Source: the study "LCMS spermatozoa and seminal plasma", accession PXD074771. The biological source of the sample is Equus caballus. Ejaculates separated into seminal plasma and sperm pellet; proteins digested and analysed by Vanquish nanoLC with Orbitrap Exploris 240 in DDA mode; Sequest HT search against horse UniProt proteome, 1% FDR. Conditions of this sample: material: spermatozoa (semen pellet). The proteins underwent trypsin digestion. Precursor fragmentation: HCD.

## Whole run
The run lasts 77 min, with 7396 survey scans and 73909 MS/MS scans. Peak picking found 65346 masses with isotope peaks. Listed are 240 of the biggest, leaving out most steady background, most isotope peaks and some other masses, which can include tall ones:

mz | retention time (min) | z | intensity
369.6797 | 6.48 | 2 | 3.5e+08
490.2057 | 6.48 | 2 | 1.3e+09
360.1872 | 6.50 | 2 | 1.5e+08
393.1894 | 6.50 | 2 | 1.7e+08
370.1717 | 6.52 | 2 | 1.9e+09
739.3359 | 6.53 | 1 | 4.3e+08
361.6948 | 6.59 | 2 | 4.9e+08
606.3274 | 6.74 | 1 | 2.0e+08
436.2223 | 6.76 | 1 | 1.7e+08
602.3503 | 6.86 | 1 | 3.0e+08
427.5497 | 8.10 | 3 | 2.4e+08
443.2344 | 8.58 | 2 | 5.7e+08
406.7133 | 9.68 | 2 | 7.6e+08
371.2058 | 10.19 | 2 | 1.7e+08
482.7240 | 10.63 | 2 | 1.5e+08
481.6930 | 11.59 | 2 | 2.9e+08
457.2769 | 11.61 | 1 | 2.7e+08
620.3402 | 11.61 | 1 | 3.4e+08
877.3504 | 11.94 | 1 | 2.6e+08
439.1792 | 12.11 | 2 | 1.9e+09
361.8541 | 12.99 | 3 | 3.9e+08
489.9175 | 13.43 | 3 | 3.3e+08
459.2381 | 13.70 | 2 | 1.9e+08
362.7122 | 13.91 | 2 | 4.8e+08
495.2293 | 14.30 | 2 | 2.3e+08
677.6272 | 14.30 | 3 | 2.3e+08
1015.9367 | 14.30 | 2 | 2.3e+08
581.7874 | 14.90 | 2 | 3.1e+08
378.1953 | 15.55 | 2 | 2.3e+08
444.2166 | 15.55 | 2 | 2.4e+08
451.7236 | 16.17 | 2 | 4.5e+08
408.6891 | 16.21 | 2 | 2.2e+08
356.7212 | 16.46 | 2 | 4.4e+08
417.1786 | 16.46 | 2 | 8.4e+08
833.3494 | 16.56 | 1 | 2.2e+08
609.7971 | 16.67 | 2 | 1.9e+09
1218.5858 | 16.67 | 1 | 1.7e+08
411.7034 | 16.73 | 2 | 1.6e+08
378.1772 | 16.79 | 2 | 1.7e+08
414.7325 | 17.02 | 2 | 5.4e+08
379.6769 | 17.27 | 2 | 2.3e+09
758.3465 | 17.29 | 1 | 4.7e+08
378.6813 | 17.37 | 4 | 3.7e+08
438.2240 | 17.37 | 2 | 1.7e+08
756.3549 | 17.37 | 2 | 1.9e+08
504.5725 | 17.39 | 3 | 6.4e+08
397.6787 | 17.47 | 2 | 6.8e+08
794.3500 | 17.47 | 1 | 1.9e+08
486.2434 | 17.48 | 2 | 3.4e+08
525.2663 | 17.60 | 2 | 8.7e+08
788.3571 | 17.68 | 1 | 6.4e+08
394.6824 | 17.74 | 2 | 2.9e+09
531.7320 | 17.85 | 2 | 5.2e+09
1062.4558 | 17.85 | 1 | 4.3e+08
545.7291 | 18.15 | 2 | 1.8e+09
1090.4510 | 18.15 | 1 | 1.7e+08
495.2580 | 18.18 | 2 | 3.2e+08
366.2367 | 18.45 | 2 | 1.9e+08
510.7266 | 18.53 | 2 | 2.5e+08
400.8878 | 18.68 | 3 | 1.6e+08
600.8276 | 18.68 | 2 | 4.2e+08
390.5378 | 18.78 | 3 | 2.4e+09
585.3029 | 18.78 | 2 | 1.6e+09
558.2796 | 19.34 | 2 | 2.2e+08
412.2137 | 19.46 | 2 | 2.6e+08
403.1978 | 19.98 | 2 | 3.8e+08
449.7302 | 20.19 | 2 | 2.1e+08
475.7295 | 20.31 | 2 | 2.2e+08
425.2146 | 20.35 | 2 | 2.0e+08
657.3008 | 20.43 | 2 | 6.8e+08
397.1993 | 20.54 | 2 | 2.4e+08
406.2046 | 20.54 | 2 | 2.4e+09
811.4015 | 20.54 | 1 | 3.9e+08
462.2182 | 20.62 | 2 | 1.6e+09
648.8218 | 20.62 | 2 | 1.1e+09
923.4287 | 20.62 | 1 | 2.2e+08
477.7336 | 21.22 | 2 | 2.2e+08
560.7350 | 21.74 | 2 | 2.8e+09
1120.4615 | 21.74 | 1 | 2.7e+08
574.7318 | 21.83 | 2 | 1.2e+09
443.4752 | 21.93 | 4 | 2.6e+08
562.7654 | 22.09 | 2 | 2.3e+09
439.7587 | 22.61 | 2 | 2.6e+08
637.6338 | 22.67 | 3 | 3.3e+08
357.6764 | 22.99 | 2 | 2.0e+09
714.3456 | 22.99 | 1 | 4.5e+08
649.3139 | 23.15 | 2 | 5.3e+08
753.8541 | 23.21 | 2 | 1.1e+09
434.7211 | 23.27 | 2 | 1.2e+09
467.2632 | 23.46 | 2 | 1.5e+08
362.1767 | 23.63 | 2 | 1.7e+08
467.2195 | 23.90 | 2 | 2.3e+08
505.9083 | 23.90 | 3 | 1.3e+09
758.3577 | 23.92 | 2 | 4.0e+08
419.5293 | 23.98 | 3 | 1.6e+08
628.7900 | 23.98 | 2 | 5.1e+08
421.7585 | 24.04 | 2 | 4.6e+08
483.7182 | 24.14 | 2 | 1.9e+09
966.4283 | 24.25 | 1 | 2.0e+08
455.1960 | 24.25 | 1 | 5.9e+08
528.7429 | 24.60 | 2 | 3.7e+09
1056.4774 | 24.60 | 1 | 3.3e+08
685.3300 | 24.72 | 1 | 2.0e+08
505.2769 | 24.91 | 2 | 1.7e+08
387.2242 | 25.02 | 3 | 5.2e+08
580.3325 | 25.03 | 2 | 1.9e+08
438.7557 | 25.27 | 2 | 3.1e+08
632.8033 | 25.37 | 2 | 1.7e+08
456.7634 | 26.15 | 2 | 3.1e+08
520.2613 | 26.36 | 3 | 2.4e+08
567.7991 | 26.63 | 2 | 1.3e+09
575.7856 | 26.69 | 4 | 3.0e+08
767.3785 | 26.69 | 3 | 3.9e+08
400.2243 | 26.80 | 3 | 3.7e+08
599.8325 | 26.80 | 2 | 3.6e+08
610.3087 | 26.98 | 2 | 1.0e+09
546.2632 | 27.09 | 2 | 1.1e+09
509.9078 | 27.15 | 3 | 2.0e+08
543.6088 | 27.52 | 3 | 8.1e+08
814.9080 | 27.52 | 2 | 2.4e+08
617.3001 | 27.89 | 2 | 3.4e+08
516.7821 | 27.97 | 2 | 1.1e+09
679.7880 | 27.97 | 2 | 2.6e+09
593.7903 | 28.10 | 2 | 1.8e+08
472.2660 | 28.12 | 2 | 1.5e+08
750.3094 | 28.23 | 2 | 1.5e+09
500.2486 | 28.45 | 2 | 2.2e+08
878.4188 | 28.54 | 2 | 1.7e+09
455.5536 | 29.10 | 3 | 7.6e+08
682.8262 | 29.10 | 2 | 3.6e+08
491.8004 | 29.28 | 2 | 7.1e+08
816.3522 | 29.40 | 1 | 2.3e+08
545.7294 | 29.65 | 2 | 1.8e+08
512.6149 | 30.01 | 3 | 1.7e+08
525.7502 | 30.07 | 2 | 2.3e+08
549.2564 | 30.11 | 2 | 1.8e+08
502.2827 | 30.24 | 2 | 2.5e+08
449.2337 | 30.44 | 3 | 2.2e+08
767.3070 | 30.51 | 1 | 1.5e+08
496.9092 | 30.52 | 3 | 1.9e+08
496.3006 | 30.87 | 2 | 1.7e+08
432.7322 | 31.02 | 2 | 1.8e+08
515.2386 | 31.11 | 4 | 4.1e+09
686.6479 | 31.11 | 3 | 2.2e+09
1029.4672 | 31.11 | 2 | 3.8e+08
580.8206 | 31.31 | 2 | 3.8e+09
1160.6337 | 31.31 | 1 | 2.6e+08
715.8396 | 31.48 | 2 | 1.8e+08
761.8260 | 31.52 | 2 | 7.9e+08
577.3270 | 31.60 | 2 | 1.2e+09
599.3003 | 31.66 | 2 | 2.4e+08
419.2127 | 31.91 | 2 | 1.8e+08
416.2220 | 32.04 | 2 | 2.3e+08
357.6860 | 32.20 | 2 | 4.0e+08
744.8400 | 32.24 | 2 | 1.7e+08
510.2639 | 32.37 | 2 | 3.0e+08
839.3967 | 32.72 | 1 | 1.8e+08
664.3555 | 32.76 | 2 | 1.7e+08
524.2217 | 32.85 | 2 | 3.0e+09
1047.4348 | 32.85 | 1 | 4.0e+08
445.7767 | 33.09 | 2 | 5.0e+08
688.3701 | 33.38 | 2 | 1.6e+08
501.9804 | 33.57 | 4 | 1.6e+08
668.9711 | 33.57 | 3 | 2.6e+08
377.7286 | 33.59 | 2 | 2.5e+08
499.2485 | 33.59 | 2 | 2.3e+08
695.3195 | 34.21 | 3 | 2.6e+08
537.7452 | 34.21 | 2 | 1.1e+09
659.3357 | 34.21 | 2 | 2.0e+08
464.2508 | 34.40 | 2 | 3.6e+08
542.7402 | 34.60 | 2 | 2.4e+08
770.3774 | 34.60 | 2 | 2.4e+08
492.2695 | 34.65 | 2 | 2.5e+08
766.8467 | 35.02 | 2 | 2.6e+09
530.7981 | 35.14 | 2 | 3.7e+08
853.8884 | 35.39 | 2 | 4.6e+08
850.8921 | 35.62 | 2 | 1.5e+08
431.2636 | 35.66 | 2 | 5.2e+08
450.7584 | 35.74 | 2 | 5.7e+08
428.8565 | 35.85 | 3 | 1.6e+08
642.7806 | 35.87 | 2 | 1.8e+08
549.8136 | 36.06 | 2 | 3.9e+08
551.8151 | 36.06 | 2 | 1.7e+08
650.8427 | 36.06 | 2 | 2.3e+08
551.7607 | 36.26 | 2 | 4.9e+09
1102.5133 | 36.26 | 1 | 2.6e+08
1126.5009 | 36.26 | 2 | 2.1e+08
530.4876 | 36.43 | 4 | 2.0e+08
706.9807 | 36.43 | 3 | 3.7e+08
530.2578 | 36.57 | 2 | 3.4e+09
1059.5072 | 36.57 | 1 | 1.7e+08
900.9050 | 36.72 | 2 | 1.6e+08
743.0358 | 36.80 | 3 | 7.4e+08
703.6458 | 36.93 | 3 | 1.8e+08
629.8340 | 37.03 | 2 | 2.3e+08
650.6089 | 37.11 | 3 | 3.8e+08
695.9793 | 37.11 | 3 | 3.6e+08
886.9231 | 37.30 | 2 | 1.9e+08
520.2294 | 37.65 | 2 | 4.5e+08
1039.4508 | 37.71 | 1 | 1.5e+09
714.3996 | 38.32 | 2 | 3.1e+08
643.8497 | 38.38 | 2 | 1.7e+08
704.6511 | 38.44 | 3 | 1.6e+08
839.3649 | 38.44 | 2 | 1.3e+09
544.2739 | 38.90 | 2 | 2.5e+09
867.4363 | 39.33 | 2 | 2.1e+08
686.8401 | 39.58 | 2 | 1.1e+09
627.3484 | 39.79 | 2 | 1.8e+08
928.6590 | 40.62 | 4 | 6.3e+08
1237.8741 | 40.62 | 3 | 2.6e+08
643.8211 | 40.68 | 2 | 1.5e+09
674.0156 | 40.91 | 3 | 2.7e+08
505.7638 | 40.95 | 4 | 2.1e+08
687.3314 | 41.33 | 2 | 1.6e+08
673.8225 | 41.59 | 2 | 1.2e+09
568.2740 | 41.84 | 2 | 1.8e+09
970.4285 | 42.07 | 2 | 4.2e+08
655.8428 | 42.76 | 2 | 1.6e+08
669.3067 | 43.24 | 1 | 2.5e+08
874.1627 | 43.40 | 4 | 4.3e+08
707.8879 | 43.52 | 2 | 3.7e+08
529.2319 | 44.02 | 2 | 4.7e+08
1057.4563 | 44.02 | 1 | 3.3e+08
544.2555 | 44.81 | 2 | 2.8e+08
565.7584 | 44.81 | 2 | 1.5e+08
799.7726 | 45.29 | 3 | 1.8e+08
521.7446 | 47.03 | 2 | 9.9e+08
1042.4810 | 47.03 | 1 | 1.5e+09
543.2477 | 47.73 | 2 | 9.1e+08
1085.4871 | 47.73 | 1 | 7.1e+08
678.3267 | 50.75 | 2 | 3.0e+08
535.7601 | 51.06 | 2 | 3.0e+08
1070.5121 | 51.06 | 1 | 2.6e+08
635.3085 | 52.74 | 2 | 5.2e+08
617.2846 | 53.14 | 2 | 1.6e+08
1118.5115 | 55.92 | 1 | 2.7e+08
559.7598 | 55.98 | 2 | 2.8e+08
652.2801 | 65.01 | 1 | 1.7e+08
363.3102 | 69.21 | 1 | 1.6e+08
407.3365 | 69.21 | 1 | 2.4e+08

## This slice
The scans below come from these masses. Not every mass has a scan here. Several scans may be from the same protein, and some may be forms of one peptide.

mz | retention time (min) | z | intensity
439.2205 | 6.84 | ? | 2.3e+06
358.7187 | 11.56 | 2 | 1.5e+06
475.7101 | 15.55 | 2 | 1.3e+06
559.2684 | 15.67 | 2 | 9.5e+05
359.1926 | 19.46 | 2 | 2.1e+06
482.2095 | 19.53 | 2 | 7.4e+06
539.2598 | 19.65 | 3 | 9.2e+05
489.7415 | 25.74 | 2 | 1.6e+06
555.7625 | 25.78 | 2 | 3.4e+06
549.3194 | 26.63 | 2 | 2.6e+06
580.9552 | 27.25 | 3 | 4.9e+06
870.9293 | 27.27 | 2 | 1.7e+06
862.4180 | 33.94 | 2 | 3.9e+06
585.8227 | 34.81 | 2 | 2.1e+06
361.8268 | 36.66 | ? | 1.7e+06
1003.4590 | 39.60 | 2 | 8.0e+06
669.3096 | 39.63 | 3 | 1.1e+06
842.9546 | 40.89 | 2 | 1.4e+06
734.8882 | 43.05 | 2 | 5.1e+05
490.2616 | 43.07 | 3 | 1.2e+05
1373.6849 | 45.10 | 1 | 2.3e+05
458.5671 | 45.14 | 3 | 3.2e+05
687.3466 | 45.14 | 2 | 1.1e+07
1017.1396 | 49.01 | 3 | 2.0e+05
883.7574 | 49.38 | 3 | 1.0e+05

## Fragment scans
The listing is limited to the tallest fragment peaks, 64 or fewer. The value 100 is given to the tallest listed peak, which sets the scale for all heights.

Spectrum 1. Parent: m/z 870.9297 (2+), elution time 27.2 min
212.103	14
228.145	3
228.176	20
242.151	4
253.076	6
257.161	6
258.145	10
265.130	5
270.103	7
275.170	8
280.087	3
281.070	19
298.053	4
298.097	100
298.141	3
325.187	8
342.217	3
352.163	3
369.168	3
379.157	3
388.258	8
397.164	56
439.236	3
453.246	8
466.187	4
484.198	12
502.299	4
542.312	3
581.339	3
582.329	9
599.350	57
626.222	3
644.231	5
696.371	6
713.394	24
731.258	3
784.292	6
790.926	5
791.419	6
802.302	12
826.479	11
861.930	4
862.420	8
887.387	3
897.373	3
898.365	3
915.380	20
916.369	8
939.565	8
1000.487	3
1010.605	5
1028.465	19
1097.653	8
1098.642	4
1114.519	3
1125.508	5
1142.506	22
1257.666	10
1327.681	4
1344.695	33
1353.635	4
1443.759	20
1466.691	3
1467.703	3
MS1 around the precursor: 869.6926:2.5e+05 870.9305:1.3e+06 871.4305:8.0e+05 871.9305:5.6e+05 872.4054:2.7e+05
Identified fragments: 275.170 = y2 +QK; 388.258 = y3 +L; 502.299 = y4 +N; 599.350 = y5 +P; 713.394 = y6 +N; 826.479 = y7 +L; 939.565 = y8 +L; 1010.605 = y9 +A; 1257.666 = y11 +C[Carbamidomethyl]S; 1344.695 = y12 +S; 1443.759 = y13 +V; 790.926 = y14^2+ +H; 298.097 = b2 +C[Carbamidomethyl]H; 397.164 = b3 +V; 484.198 = b4 +S; 644.231 = b5 +C[Carbamidomethyl]; 731.258 = b6 +S; 802.302 = b7 +A; 915.380 = b8 +L; 1028.465 = b9 +L; 1142.506 = b10 +N; 1466.691 = b13 +PNL; 257.161 = y2-H2O; 258.145 = y2-NH3; 582.329 = y5-NH3; 696.371 = y6-NH3; 1327.681 = y12-NH3; 280.087 = b2-H2O; 379.157 = b3-H2O; 466.187 = b4-H2O; 626.222 = b5-H2O; 784.292 = b7-H2O; 897.373 = b8-H2O; 270.103 = a2; 369.168 = a3; 887.387 = a8; 1114.519 = a10; 861.930 = precursor-H2O^2+; 862.420 = precursor-NH3^2+; 212.103 = NP internal; 242.151 = LQ internal; 325.187 = LNP internal; 453.246 = PNLQ internal; 1467.703 = b13 M+1
Call: C[Carbamidomethyl]HVSC[Carbamidomethyl]SALLNPNLQK (99%)
Protein: Lysozyme A (LYZL4, F6ZMI7)

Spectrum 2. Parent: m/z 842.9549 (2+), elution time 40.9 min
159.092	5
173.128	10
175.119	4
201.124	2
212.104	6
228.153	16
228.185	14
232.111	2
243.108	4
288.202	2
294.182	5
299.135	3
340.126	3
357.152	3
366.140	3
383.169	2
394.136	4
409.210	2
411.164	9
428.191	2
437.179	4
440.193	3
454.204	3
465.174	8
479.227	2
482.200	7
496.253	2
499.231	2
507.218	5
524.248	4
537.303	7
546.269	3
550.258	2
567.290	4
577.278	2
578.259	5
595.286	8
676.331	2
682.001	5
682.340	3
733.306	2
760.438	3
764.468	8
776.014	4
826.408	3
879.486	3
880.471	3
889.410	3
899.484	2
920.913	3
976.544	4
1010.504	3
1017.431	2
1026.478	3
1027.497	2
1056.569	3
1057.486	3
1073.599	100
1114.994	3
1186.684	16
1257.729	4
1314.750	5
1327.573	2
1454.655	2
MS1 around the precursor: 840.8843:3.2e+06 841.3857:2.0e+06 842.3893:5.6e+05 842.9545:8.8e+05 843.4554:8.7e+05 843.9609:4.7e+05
Identified fragments: 175.119 = y1 +R; 288.202 = y2 +I; 764.468 = y6; 879.486 = y7 +D; 976.544 = y8 +P; 1073.599 = y9 +P; 537.303 = y9^2+; 1186.684 = y10 +L; 1257.729 = y11 +A; 1314.750 = y12 +G; 428.191 = b5; 499.231 = b6 +A; 1056.569 = y9-NH3; 411.164 = b5-NH3; 482.200 = b6-NH3; 595.286 = b7-NH3; 173.128 = LS-CO internal; 201.124 = LS internal; 243.108 = NGA internal; 357.152 = ANNG internal
Call: AANNGALPPDLSYIIR (99%)
Protein: Cytochrome c1, heme protein, mitochondrial (CYC1, A0A9L0R7C9)

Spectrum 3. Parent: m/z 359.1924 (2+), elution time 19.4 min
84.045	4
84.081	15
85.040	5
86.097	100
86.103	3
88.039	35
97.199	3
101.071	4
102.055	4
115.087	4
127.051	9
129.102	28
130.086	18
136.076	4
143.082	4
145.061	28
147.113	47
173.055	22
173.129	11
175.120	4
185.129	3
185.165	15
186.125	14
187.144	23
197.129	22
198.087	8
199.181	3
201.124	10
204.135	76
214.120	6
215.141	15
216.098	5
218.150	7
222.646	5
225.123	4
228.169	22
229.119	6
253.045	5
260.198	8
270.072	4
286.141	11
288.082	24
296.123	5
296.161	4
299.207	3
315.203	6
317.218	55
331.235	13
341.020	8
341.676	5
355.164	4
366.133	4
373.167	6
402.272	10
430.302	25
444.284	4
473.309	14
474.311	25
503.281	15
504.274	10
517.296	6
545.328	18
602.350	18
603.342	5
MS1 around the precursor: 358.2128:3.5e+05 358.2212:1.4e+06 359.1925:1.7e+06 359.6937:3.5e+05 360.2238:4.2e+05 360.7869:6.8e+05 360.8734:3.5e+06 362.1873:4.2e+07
Identified fragments: 147.113 = y1 +K; 260.198 = y2 +I; 430.302 = y4 +GI; 545.328 = y5 +D; 602.350 = y6 +G; 173.055 = b2 +DG; 288.082 = b3 +D; 129.102 = y1-H2O; 130.086 = y1-NH3; 270.072 = b3-H2O; 88.039 = a1; 145.061 = a2; 286.141 = DGI internal; 84.081 = immonium K-NH3; 86.097 = immonium L/I
Call: DGDGIIK (85%); DGDIGIK (5%)
Protein: Calpain-3 (CAPN3, A0A5F5Q268)

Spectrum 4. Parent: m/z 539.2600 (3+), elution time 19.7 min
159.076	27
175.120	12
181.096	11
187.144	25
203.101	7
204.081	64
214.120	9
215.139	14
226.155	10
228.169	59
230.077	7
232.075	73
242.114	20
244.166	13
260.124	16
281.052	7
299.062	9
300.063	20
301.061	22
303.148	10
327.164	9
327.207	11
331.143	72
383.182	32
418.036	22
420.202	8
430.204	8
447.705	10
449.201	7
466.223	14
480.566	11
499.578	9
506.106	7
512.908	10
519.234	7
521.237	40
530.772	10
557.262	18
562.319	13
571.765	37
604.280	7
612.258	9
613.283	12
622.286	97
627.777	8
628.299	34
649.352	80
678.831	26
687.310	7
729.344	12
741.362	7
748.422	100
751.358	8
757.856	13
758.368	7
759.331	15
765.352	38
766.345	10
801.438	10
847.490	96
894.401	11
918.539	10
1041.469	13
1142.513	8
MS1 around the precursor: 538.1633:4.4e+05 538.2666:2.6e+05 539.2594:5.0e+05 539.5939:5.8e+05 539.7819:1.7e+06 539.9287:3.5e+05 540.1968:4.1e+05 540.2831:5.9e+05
Identified fragments: 175.120 = y1 +R; 420.202 = y3 +NM; 557.262 = y4 +H; 628.299 = y5 +A; 765.352 = y6 +H; 383.182 = y6^2+; 894.401 = y7 +E; 447.705 = y7^2+; 1041.469 = y8 +F; 521.237 = y8^2+; 1142.513 = y9 +T; 571.765 = y9^2+; 622.286 = y10^2+ +T; 678.831 = y11^2+ +I; 729.344 = y12^2+ +T; 757.856 = y13^2+ +G; 159.076 = b2 +TG; 260.124 = b3 +T; 613.283 = y10-H2O^2+; 242.114 = b3-H2O
Call: TGTITTFEHAHNMR (99%)
Protein: Elongation factor 2 (EEF2, F6UUS3)

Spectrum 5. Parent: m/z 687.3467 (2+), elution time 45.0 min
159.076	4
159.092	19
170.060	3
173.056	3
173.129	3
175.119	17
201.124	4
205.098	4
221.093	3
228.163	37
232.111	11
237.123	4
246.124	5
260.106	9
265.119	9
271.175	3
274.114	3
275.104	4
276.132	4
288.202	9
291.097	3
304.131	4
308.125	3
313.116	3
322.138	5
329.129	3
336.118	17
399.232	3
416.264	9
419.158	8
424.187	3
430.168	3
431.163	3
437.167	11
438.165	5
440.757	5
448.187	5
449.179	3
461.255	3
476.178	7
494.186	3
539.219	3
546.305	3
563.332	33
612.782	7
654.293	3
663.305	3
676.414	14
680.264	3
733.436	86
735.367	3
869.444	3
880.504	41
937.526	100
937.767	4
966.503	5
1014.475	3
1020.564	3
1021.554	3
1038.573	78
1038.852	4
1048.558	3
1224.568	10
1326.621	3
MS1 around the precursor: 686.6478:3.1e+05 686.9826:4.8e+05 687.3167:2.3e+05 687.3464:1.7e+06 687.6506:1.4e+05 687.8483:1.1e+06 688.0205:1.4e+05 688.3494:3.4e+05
Identified fragments: 175.119 = y1 +R; 288.202 = y2 +I; 416.264 = y3 +Q; 563.332 = y4 +F; 676.414 = y5 +L; 733.436 = y6 +G; 880.504 = y7 +F; 440.757 = y7^2+; 937.526 = y8 +G; 1038.573 = y9 +T; 173.056 = b2 +DG; 336.118 = b3 +Y; 437.167 = b4 +T; 494.186 = b5 +G; 271.175 = y2-NH3; 399.232 = y3-NH3; 546.305 = y4-NH3; 1020.564 = y9-H2O; 1021.554 = y9-NH3; 419.158 = b4-H2O; 476.178 = b5-H2O; 680.264 = b7-H2O; 308.125 = a3; 159.076 = TG internal; 205.098 = GF internal; 221.093 = GY internal; 237.123 = YT-CO internal; 265.119 = YT internal; 276.132 = FQ internal; 304.131 = GYT-H2O internal; 322.138 = GYT internal
Call: DGYTGFGLFQIR (99%)
Protein: Lysozyme A (LYZL4, F6ZMI7)

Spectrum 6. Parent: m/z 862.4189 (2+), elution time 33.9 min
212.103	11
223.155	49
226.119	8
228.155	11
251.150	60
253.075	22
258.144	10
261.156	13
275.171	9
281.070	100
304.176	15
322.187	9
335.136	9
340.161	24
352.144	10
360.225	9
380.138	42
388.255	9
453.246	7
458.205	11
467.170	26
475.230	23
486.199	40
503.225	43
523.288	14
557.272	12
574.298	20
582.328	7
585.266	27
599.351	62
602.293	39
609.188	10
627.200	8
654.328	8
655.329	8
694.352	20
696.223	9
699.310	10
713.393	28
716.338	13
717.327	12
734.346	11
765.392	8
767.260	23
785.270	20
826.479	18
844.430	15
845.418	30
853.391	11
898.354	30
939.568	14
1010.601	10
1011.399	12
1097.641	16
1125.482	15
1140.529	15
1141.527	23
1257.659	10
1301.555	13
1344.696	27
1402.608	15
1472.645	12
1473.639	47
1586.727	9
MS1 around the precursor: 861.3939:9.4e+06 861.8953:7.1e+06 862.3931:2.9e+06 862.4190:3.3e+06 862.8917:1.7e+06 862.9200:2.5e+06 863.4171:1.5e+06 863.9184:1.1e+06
Relative to scan 1, the neutral mass is about 17.02 Da lighter. The peaks in common include scan 1's y3, y5, y6, y7, y8, y9, y11 and y12. Moved by the same mass: that scan's b2 to 281.070, b3 to 380.138, b4 to 467.170, b5 to 627.200, b7 to 785.270.
Identified fragments: 275.171 = y2 +QK; 388.255 = y3 +L; 599.351 = y5 +PN; 713.393 = y6 +N; 826.479 = y7 +L; 939.568 = y8 +L; 1010.601 = y9 +A; 1097.641 = y10 +S; 1257.659 = y11 +C[Carbamidomethyl]; 1344.696 = y12 +S; 281.070 = b2 +C[Pyro-carbamidomethyl]H; 380.138 = b3 +V; 467.170 = b4 +S; 627.200 = b5 +C[Carbamidomethyl]; 785.270 = b7 +SA; 898.354 = b8 +L; 1125.482 = b10 +LN; 258.144 = y2-NH3; 582.328 = y5-NH3; 609.188 = b5-H2O; 696.223 = b6-H2O; 767.260 = b7-H2O; 253.075 = a2; 352.144 = a3; 212.103 = NP internal; 453.246 = PNLQ internal
Call: C[Pyro-carbamidomethyl]HVSC[Carbamidomethyl]SALLNPNLQK (75%); something unlisted (25%)
Protein: Lysozyme A (LYZL4, F6ZMI7), if the peptide is right

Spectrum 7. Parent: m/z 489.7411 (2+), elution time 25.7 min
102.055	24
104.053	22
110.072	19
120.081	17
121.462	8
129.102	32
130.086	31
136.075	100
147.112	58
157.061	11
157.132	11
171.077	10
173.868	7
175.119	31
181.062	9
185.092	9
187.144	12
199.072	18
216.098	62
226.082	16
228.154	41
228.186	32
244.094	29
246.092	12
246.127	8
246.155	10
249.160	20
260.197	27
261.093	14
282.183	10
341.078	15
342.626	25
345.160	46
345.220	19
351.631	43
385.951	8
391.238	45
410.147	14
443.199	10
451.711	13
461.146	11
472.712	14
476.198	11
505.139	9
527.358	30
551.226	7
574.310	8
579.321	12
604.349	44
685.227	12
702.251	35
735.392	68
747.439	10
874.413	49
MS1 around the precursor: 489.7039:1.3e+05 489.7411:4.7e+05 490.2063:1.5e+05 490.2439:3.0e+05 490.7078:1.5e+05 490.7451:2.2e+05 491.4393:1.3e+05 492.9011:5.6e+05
Identified fragments: 147.112 = y1 +K; 260.197 = y2 +I; 391.238 = y3 +M; 604.349 = y5 +NV; 735.392 = y6 +M; 244.094 = b2 +NE; 129.102 = y1-H2O; 130.086 = y1-NH3; 226.082 = b2-H2O; 702.251 = b6-NH3; 216.098 = a2; 345.160 = MNV internal; 476.198 = MNVM internal; 102.055 = immonium E; 104.053 = immonium M
Call: NEMNVMIK (95%)
Protein: Inositol-1-monophosphatase (IMPA1, F6T4X6)

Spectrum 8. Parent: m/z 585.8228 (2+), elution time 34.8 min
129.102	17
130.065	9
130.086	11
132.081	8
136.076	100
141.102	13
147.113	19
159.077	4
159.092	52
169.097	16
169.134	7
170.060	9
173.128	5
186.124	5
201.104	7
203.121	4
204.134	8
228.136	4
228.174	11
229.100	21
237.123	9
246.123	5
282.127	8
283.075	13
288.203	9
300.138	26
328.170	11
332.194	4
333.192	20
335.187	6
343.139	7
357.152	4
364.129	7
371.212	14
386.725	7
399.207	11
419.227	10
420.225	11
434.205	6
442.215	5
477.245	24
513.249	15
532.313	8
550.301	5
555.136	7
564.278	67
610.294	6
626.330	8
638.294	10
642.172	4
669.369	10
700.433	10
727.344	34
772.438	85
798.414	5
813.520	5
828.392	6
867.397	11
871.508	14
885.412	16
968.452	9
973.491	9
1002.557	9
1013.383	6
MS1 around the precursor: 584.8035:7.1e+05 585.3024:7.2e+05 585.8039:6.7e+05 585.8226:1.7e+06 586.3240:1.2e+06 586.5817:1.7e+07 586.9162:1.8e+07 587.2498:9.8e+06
Identified fragments: 147.113 = y1 +K; 772.438 = y7; 386.725 = y7^2+; 871.508 = y8 +V; 1002.557 = y9 +M; 550.301 = y10^2+ +P; 169.097 = b2 +AP; 300.138 = b3 +M; 399.207 = b4 +V; 129.102 = y1-H2O; 130.086 = y1-NH3; 282.127 = b3-H2O; 141.102 = a2; 371.212 = a4; 328.170 = PMV internal; 442.215 = PAC[Carbamidomethyl]L internal; 513.249 = PAC[Carbamidomethyl]LA internal; 626.330 = PAC[Carbamidomethyl]LAL internal
Call: APMVPAC[Carbamidomethyl]LALK (99%)
Protein: Protein FAM24A-like protein (A0A5F5PYE4)

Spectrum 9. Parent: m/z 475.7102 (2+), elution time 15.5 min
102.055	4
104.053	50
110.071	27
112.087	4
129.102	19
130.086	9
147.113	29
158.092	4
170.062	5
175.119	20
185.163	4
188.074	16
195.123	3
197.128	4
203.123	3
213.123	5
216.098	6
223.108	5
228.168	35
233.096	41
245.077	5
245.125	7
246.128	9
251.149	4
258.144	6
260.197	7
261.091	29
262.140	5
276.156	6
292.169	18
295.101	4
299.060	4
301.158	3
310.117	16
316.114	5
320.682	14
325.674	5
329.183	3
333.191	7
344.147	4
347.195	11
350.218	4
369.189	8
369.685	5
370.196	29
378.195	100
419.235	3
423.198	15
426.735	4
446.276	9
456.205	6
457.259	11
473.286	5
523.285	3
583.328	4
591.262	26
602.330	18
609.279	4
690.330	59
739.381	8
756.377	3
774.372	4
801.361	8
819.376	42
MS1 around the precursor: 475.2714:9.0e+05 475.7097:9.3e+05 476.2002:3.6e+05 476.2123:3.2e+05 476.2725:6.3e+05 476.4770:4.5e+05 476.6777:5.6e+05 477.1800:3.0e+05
Identified fragments: 147.113 = y1 +K; 276.156 = y2 +E; 347.195 = y3 +A; 591.262 = y5 +DE; 690.330 = y6 +V; 819.376 = y7 +E; 261.091 = b2 +ME; 129.102 = y1-H2O; 130.086 = y1-NH3; 258.144 = y2-H2O; 329.183 = y3-H2O; 801.361 = y7-H2O; 233.096 = a2; 316.114 = DEA internal; 344.147 = EVD internal; 102.055 = immonium E; 104.053 = immonium M
Call: MEVDEAEK (95%)
Protein: 26S proteasome non-ATPase regulatory subunit 1 (PSMD1, A0A9L0RJ47)

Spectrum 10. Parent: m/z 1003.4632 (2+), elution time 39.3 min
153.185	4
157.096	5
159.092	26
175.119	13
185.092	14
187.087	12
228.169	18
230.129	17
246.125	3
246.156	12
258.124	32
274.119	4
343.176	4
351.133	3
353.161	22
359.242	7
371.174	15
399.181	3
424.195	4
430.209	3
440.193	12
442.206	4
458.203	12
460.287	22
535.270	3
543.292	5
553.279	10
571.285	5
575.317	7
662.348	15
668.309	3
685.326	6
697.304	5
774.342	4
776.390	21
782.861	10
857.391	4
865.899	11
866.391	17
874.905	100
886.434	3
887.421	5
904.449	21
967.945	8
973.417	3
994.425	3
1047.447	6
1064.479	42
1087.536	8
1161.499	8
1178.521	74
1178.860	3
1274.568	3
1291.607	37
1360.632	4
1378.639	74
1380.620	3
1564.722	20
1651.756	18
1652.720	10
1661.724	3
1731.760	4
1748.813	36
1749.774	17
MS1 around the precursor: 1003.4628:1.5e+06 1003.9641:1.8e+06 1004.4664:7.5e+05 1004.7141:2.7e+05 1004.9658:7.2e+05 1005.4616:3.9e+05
Identified fragments: 175.119 = y1 +R; 246.156 = y2 +A; 359.242 = y3 +L; 460.287 = y4 +T; 575.317 = y5 +D; 662.348 = y6 +S; 776.390 = y7 +N; 904.449 = y8 +Q; 1064.479 = y9 +C[Carbamidomethyl]; 1178.521 = y10 +N; 1291.607 = y11 +L; 1378.639 = y12 +S; 1564.722 = y13 +W; 782.861 = y13^2+; 1651.756 = y14 +S; 1748.813 = y15 +P; 874.905 = y15^2+; 967.945 = y16^2+ +W; 258.124 = b2 +AW; 442.206 = b4 +PS; 886.434 = y8-H2O; 887.421 = y8-NH3; 1047.447 = y9-NH3; 1161.499 = y10-NH3; 1360.632 = y12-H2O; 774.342 = y13-NH3^2+; 865.899 = y15-H2O^2+; 866.391 = y15-NH3^2+; 424.195 = b4-H2O; 697.304 = b6-H2O; 230.129 = a2; 157.096 = PS-CO internal; 185.092 = PS internal; 246.125 = SW-CO internal; 274.119 = SW internal; 353.161 = WPS-H2O internal; 371.174 = WPS internal; 458.203 = PSWS internal; 571.285 = PSWSL internal; 685.326 = PSWSLN internal; 159.092 = immonium W
Call: AWPSWSLNC[Carbamidomethyl]QNSDTLAR (99%)
Protein: Lysozyme A (LYZL4, F6ZMI7)

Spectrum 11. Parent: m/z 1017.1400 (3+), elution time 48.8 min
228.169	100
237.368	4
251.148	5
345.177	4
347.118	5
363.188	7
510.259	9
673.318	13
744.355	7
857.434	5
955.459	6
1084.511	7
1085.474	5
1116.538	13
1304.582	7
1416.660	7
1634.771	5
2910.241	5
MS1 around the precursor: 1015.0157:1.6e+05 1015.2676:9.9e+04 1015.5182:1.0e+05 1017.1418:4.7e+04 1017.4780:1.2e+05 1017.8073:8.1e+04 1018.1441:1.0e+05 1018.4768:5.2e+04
Identified fragments: 363.188 = y3 +ESK; 510.259 = y4 +F; 673.318 = y5 +Y; 744.355 = y6 +A; 857.434 = y7 +L; 1116.538 = y9 +VC[Carbamidomethyl]; 1416.660 = y11 +NW; 251.148 = b2 +LH; 955.459 = b9; 1084.511 = b10 +E; 1304.582 = b12 +GY; 345.177 = y3-H2O
Call: LHEGGLSNFEGYSLENWVC[Carbamidomethyl]LAYFESK (90%)
Protein: Lysozyme A (LYZL4, F6ZMI7)

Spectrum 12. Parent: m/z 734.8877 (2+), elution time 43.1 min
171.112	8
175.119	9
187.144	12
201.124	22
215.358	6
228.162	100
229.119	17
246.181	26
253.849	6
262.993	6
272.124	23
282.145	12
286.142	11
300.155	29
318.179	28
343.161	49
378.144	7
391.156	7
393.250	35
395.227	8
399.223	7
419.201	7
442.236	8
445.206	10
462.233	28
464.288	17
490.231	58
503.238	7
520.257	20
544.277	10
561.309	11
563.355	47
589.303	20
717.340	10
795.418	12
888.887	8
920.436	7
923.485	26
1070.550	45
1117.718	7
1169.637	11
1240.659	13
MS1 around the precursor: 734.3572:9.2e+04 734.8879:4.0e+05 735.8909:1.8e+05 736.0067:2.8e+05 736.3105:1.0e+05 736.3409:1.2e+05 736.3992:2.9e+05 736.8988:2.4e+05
Identified fragments: 395.227 = y3 +FTK; 795.418 = y7; 923.485 = y9 +GA; 1070.550 = y10 +F; 1169.637 = y11 +V; 1240.659 = y12 +A; 229.119 = b2 +EV; 300.155 = b3 +A; 399.223 = b4 +V; 282.145 = b3-H2O; 201.124 = a2; 318.179 = AVF internal
Call: EVAVFGAASELFTK (90%)
Protein: Hydroxymethylglutaryl-CoA lyase, mitochondrial (HMGCL, A0A3Q2HV64)

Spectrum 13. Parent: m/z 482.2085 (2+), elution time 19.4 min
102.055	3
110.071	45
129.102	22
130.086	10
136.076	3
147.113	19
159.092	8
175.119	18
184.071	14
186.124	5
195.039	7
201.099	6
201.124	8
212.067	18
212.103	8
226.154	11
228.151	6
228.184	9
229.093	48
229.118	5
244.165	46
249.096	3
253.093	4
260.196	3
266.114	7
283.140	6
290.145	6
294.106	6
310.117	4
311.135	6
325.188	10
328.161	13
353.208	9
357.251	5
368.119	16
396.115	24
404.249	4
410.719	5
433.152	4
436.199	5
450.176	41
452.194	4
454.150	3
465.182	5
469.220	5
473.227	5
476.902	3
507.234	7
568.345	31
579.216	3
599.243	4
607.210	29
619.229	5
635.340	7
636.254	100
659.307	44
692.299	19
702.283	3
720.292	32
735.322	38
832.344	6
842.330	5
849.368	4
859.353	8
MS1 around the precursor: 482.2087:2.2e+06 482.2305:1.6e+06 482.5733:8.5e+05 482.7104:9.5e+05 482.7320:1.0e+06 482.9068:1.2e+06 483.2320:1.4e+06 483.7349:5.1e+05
Identified fragments: 175.119 = y1 +R; 290.145 = y2 +D; 450.176 = y3 +C[Carbamidomethyl]; 636.254 = y4 +W; 735.322 = y5 +V; 849.368 = y6 +N; 229.093 = b2 +NN; 328.161 = b3 +V; 433.152 = y3-NH3; 619.229 = y4-NH3; 310.117 = y4-NH3^2+; 832.344 = y6-NH3; 212.067 = b2-NH3; 311.135 = b3-NH3; 201.099 = a2; 159.092 = immonium W
Call: NNVWC[Carbamidomethyl]DR (99%)
Protein: Lysozyme A (LYZL4, F6ZMI7)

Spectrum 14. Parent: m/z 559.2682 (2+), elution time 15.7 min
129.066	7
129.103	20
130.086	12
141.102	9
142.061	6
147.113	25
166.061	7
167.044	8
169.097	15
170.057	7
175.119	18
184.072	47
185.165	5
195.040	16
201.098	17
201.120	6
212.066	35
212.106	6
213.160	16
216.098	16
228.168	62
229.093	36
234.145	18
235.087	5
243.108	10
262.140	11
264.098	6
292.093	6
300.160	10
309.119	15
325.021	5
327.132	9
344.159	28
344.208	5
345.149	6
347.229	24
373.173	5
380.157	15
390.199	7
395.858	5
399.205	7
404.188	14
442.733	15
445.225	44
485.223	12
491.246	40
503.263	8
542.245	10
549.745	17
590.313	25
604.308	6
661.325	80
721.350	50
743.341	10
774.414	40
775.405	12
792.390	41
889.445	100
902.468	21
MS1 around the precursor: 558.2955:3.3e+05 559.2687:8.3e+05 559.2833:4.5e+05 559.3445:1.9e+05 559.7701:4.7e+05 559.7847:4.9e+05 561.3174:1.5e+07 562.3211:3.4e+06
Identified fragments: 147.113 = y1 +K; 262.140 = y2 +D; 390.199 = y3 +Q; 491.246 = y4 +T; 590.313 = y5 +V; 721.350 = y6 +M; 792.390 = y7 +A; 889.445 = y8 +P; 445.225 = y8^2+; 229.093 = b2 +NN; 129.103 = y1-H2O; 130.086 = y1-NH3; 373.173 = y3-NH3; 212.066 = b2-NH3; 309.119 = b3-NH3; 380.157 = b4-NH3; 201.098 = a2; 141.102 = PA-CO internal; 169.097 = PA internal; 399.205 = PAMV internal
Call: NNPAMVTQDK (99%)
Protein: Protein FAM24A-like protein (A0A5F5PYE4)

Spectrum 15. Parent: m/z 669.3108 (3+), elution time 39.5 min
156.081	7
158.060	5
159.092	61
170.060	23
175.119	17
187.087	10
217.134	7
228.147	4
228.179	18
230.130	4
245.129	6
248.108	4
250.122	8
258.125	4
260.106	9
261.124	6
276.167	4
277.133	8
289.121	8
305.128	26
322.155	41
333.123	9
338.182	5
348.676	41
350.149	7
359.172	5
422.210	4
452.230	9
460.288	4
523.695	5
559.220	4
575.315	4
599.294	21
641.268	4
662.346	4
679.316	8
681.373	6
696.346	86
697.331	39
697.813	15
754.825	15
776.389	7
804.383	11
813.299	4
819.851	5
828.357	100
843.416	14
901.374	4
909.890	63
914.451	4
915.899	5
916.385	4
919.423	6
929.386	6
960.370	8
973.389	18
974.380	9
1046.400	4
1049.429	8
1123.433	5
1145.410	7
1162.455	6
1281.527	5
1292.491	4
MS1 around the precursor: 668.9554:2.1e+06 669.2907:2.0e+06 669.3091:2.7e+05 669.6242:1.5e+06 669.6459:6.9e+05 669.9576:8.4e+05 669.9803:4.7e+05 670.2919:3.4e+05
Same neutral mass as scan 10, in a different charge state and at about the same time. Recurring here: scan 10's b2, y1, y4, y5, y6 and y7.
Identified fragments: 175.119 = y1 +R; 460.288 = y4 +TLA; 575.315 = y5 +D; 662.346 = y6 +S; 776.389 = y7 +N; 258.125 = b2 +AW; 228.147 = y2-H2O; 230.130 = a2; 159.092 = immonium W
Call: AWPSWSLNC[Carbamidomethyl]QNSDTLAR (90%)
Protein: Lysozyme A (LYZL4, F6ZMI7)

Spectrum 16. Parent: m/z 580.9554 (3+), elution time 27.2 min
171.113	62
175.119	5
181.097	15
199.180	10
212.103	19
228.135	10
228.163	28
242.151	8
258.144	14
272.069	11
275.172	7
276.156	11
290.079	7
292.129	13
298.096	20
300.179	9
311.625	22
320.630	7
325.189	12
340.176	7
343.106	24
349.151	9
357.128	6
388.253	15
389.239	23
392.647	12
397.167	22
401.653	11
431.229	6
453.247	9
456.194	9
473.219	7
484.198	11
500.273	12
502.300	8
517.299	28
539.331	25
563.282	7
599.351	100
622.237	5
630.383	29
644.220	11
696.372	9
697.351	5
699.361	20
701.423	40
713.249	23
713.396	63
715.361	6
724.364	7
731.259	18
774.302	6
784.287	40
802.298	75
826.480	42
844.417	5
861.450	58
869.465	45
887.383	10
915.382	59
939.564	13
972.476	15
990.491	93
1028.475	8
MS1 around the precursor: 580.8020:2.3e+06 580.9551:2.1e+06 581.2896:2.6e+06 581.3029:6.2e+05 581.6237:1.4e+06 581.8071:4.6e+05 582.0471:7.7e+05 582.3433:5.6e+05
The same neutral mass as scan 1, at another charge and at about the same time. The peaks in common include that scan's b9, y2, y3, y4, y5, y6, y7 and y8.
Identified fragments: 275.172 = y2 +QK; 388.253 = y3 +L; 502.300 = y4 +N; 599.351 = y5 +P; 300.179 = y5^2+; 713.396 = y6 +N; 826.480 = y7 +L; 939.564 = y8 +L; 298.096 = b2 +C[Carbamidomethyl]H; 397.167 = b3 +V; 484.198 = b4 +S; 731.259 = b6 +C[Carbamidomethyl]S; 802.298 = b7 +A; 401.653 = b7^2+; 915.382 = b8 +L; 1028.475 = b9 +L; 258.144 = y2-NH3; 696.372 = y6-NH3; 713.249 = b6-H2O; 357.128 = b6-H2O^2+; 784.287 = b7-H2O; 392.647 = b7-H2O^2+; 774.302 = a7; 887.383 = a8; 212.103 = NP internal; 228.135 = LN internal; 242.151 = LQ internal; 325.189 = LNP internal; 453.247 = PNLQ internal
Call: C[Carbamidomethyl]HVSC[Carbamidomethyl]SALLNPNLQK (99%)
Protein: Lysozyme A (LYZL4, F6ZMI7)
Likely also present: YQGLC[Carbamidomethyl]PPVAR [z=2] - 175.119 = y1; 292.129 = b2; 349.151 = b3; 539.331 = y5; 699.361 = y6; 869.465 = y8

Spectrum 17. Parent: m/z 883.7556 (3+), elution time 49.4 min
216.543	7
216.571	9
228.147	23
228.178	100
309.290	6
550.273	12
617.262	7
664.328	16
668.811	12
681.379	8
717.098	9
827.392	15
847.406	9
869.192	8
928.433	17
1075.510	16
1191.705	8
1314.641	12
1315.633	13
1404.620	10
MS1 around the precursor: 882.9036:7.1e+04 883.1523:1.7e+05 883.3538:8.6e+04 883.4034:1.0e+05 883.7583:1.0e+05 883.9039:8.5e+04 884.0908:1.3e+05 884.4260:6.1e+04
Identified fragments: 550.273 = y4; 664.328 = y5 +N; 827.392 = y6 +Y; 928.433 = y7 +T; 1075.510 = y8 +F; 1404.620 = y11 +AEE; 847.406 = b8
Call: YSIGEPTVPSTIAEEFTYNPFMR (90%)
Protein: Hydroxyacylglutathione hydrolase, mitochondrial (HAGH, F7A965)

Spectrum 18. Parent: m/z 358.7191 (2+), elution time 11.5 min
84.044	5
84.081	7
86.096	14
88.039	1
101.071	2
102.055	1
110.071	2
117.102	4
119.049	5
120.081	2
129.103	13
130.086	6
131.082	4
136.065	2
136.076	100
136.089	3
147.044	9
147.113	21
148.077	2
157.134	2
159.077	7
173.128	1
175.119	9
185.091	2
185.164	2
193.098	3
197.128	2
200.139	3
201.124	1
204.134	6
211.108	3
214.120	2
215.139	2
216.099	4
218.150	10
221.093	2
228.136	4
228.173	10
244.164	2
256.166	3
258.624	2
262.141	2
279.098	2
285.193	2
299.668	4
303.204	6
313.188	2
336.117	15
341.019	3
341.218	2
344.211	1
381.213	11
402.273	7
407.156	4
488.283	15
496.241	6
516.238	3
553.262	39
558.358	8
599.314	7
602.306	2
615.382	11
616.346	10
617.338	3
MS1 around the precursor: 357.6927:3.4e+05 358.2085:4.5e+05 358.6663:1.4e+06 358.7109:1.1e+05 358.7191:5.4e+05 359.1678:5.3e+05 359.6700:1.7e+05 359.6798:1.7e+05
Identified fragments: 147.113 = y1 +K; 204.134 = y2 +G; 303.204 = y3 +V; 402.273 = y4 +V; 558.358 = y6 +GV; 615.382 = y7 +G; 159.077 = b2 +TG; 216.099 = b3 +G; 129.103 = y1-H2O; 130.086 = y1-NH3; 285.193 = y3-H2O; 131.082 = a2; 84.081 = immonium K-NH3
Call: TGGVVVGK (99%)
Protein: 26S proteasome non-ATPase regulatory subunit 1 (PSMD1, A0A9L0RJ47)

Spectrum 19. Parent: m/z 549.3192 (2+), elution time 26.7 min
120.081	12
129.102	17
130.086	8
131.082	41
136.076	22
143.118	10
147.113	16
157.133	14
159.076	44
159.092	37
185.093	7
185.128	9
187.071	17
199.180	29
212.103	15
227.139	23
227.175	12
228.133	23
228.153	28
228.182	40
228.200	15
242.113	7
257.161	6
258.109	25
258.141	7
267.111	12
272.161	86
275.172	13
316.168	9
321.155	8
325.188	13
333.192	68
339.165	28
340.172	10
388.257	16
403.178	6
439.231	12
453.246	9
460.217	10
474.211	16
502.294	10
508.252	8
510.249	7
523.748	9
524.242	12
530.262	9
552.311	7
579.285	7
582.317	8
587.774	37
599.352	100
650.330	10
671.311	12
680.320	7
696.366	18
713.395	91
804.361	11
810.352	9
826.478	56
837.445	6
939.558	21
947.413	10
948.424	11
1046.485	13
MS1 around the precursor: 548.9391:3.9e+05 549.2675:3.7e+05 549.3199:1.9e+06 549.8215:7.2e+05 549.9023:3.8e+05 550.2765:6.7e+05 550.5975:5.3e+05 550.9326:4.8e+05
Relative to scan 16, the neutral mass is about 643.22 Da lighter. Recurring here: that scan's y2, y3, y4, y5, y6, y7 and y8. Moved by the same mass: scan 16's b7 to 159.076 (b2 here), b8 to 272.161 (b3 here).
Identified fragments: 147.113 = y1 +K; 275.172 = y2 +Q; 388.257 = y3 +L; 502.294 = y4 +N; 599.352 = y5 +P; 713.395 = y6 +N; 826.478 = y7 +L; 939.558 = y8 +L; 159.076 = b2 +SA; 272.161 = b3 +L; 129.102 = y1-H2O; 130.086 = y1-NH3; 257.161 = y2-H2O; 696.366 = y6-NH3; 131.082 = a2; 157.133 = AL-CO internal; 185.128 = AL internal; 199.180 = LL-CO internal; 212.103 = NP internal; 227.175 = LL internal; 228.133 = LN internal; 325.188 = LNP internal; 439.231 = LNPN internal; 453.246 = PNLQ internal
Call: SALLNPNLQK (99%)
Protein: Lysozyme A (LYZL4, F6ZMI7)

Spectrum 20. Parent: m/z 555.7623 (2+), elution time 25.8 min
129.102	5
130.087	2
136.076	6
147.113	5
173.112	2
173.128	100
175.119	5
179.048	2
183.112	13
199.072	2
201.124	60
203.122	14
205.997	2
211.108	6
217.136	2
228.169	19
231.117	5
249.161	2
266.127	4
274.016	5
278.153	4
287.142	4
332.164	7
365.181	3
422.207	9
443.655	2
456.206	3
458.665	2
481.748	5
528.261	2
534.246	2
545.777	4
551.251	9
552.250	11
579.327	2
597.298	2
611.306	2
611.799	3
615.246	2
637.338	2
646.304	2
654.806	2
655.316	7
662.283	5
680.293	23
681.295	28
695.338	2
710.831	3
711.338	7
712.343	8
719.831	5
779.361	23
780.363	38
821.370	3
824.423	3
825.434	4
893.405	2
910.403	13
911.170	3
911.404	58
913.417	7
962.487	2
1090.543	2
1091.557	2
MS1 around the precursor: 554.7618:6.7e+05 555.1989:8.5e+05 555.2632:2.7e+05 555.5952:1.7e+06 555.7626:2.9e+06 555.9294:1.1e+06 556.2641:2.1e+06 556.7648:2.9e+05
Identified fragments: 147.113 = y1 +K; 278.153 = y2 +M; 365.181 = y3 +S; 422.207 = y4 +G; 551.251 = y5 +E; 680.293 = y6 +E; 779.361 = y7 +V; 910.403 = y8 +M; 201.124 = b2 +SL; 332.164 = b3 +M; 129.102 = y1-H2O; 130.087 = y1-NH3; 662.283 = y6-H2O; 183.112 = b2-H2O; 173.128 = a2; 203.122 = MV-CO internal; 231.117 = MV internal
Call: SLMVEEGSMK (99%)
Protein: Hydroxyacylglutathione hydrolase, mitochondrial (HAGH, F7A965)

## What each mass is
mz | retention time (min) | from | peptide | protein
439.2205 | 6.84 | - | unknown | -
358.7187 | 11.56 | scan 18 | TGGVVVGK | PSMD1
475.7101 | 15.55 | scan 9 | MEVDEAEK | PSMD1
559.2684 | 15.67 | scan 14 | NNPAMVTQDK | Protein FAM24A-like protein (A0A5F5PYE4)
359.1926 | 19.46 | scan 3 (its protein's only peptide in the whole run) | DGDGIIK | CAPN3 (rests on one peptide)
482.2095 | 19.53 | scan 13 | NNVWC[Carbamidomethyl]DR | LYZL4
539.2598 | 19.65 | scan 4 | TGTITTFEHAHNMR | EEF2
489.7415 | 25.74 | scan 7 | NEMNVMIK | IMPA1
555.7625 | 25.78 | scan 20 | SLMVEEGSMK | HAGH
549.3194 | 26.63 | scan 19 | SALLNPNLQK | LYZL4
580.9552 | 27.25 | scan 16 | C[Carbamidomethyl]HVSC[Carbamidomethyl]SALLNPNLQK | LYZL4
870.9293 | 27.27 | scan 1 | C[Carbamidomethyl]HVSC[Carbamidomethyl]SALLNPNLQK | LYZL4
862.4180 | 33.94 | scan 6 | C[Pyro-carbamidomethyl]HVSC[Carbamidomethyl]SALLNPNLQK (uncertain) | LYZL4, if the peptide is right
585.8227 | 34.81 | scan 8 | APMVPAC[Carbamidomethyl]LALK | Protein FAM24A-like protein (A0A5F5PYE4)
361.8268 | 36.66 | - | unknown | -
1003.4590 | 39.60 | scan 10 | AWPSWSLNC[Carbamidomethyl]QNSDTLAR | LYZL4
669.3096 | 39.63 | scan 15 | AWPSWSLNC[Carbamidomethyl]QNSDTLAR | LYZL4
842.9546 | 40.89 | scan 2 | AANNGALPPDLSYIIR | CYC1
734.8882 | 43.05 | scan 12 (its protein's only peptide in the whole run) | EVAVFGAASELFTK | HMGCL (rests on one peptide)
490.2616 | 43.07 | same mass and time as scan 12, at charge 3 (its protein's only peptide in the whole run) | EVAVFGAASELFTK | HMGCL (rests on one peptide)
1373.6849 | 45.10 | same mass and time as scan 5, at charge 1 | DGYTGFGLFQIR | LYZL4
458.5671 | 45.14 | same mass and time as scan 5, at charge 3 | DGYTGFGLFQIR | LYZL4
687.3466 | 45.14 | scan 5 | DGYTGFGLFQIR | LYZL4
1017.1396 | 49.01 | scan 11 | LHEGGLSNFEGYSLENWVC[Carbamidomethyl]LAYFESK | LYZL4
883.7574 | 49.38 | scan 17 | YSIGEPTVPSTIAEEFTYNPFMR | HAGH

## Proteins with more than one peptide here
- Scans 1, 5, 10, 11, 13, 15, 16 and 19: 6 peptides of Lysozyme A (LYZL4, F6ZMI7). These scans cover residues 31-56, 68-86, 91-105 and 122-138 of its 145 residues. Scan 6 may belong here too.
- Scans 8 and 14: 2 peptides of Protein FAM24A-like protein (A0A5F5PYE4). These scans cover residues 41-61 of its 100 residues.
- Scans 9 and 18: 2 peptides of 26S proteasome non-ATPase regulatory subunit 1 (PSMD1, A0A9L0RJ47). These scans cover residues 336-343 and 887-894 of its 986 residues.
- Scans 17 and 20: 2 peptides of Hydroxyacylglutathione hydrolase, mitochondrial (HAGH, F7A965). These scans cover residues 71-80 and 282-304 of its 338 residues.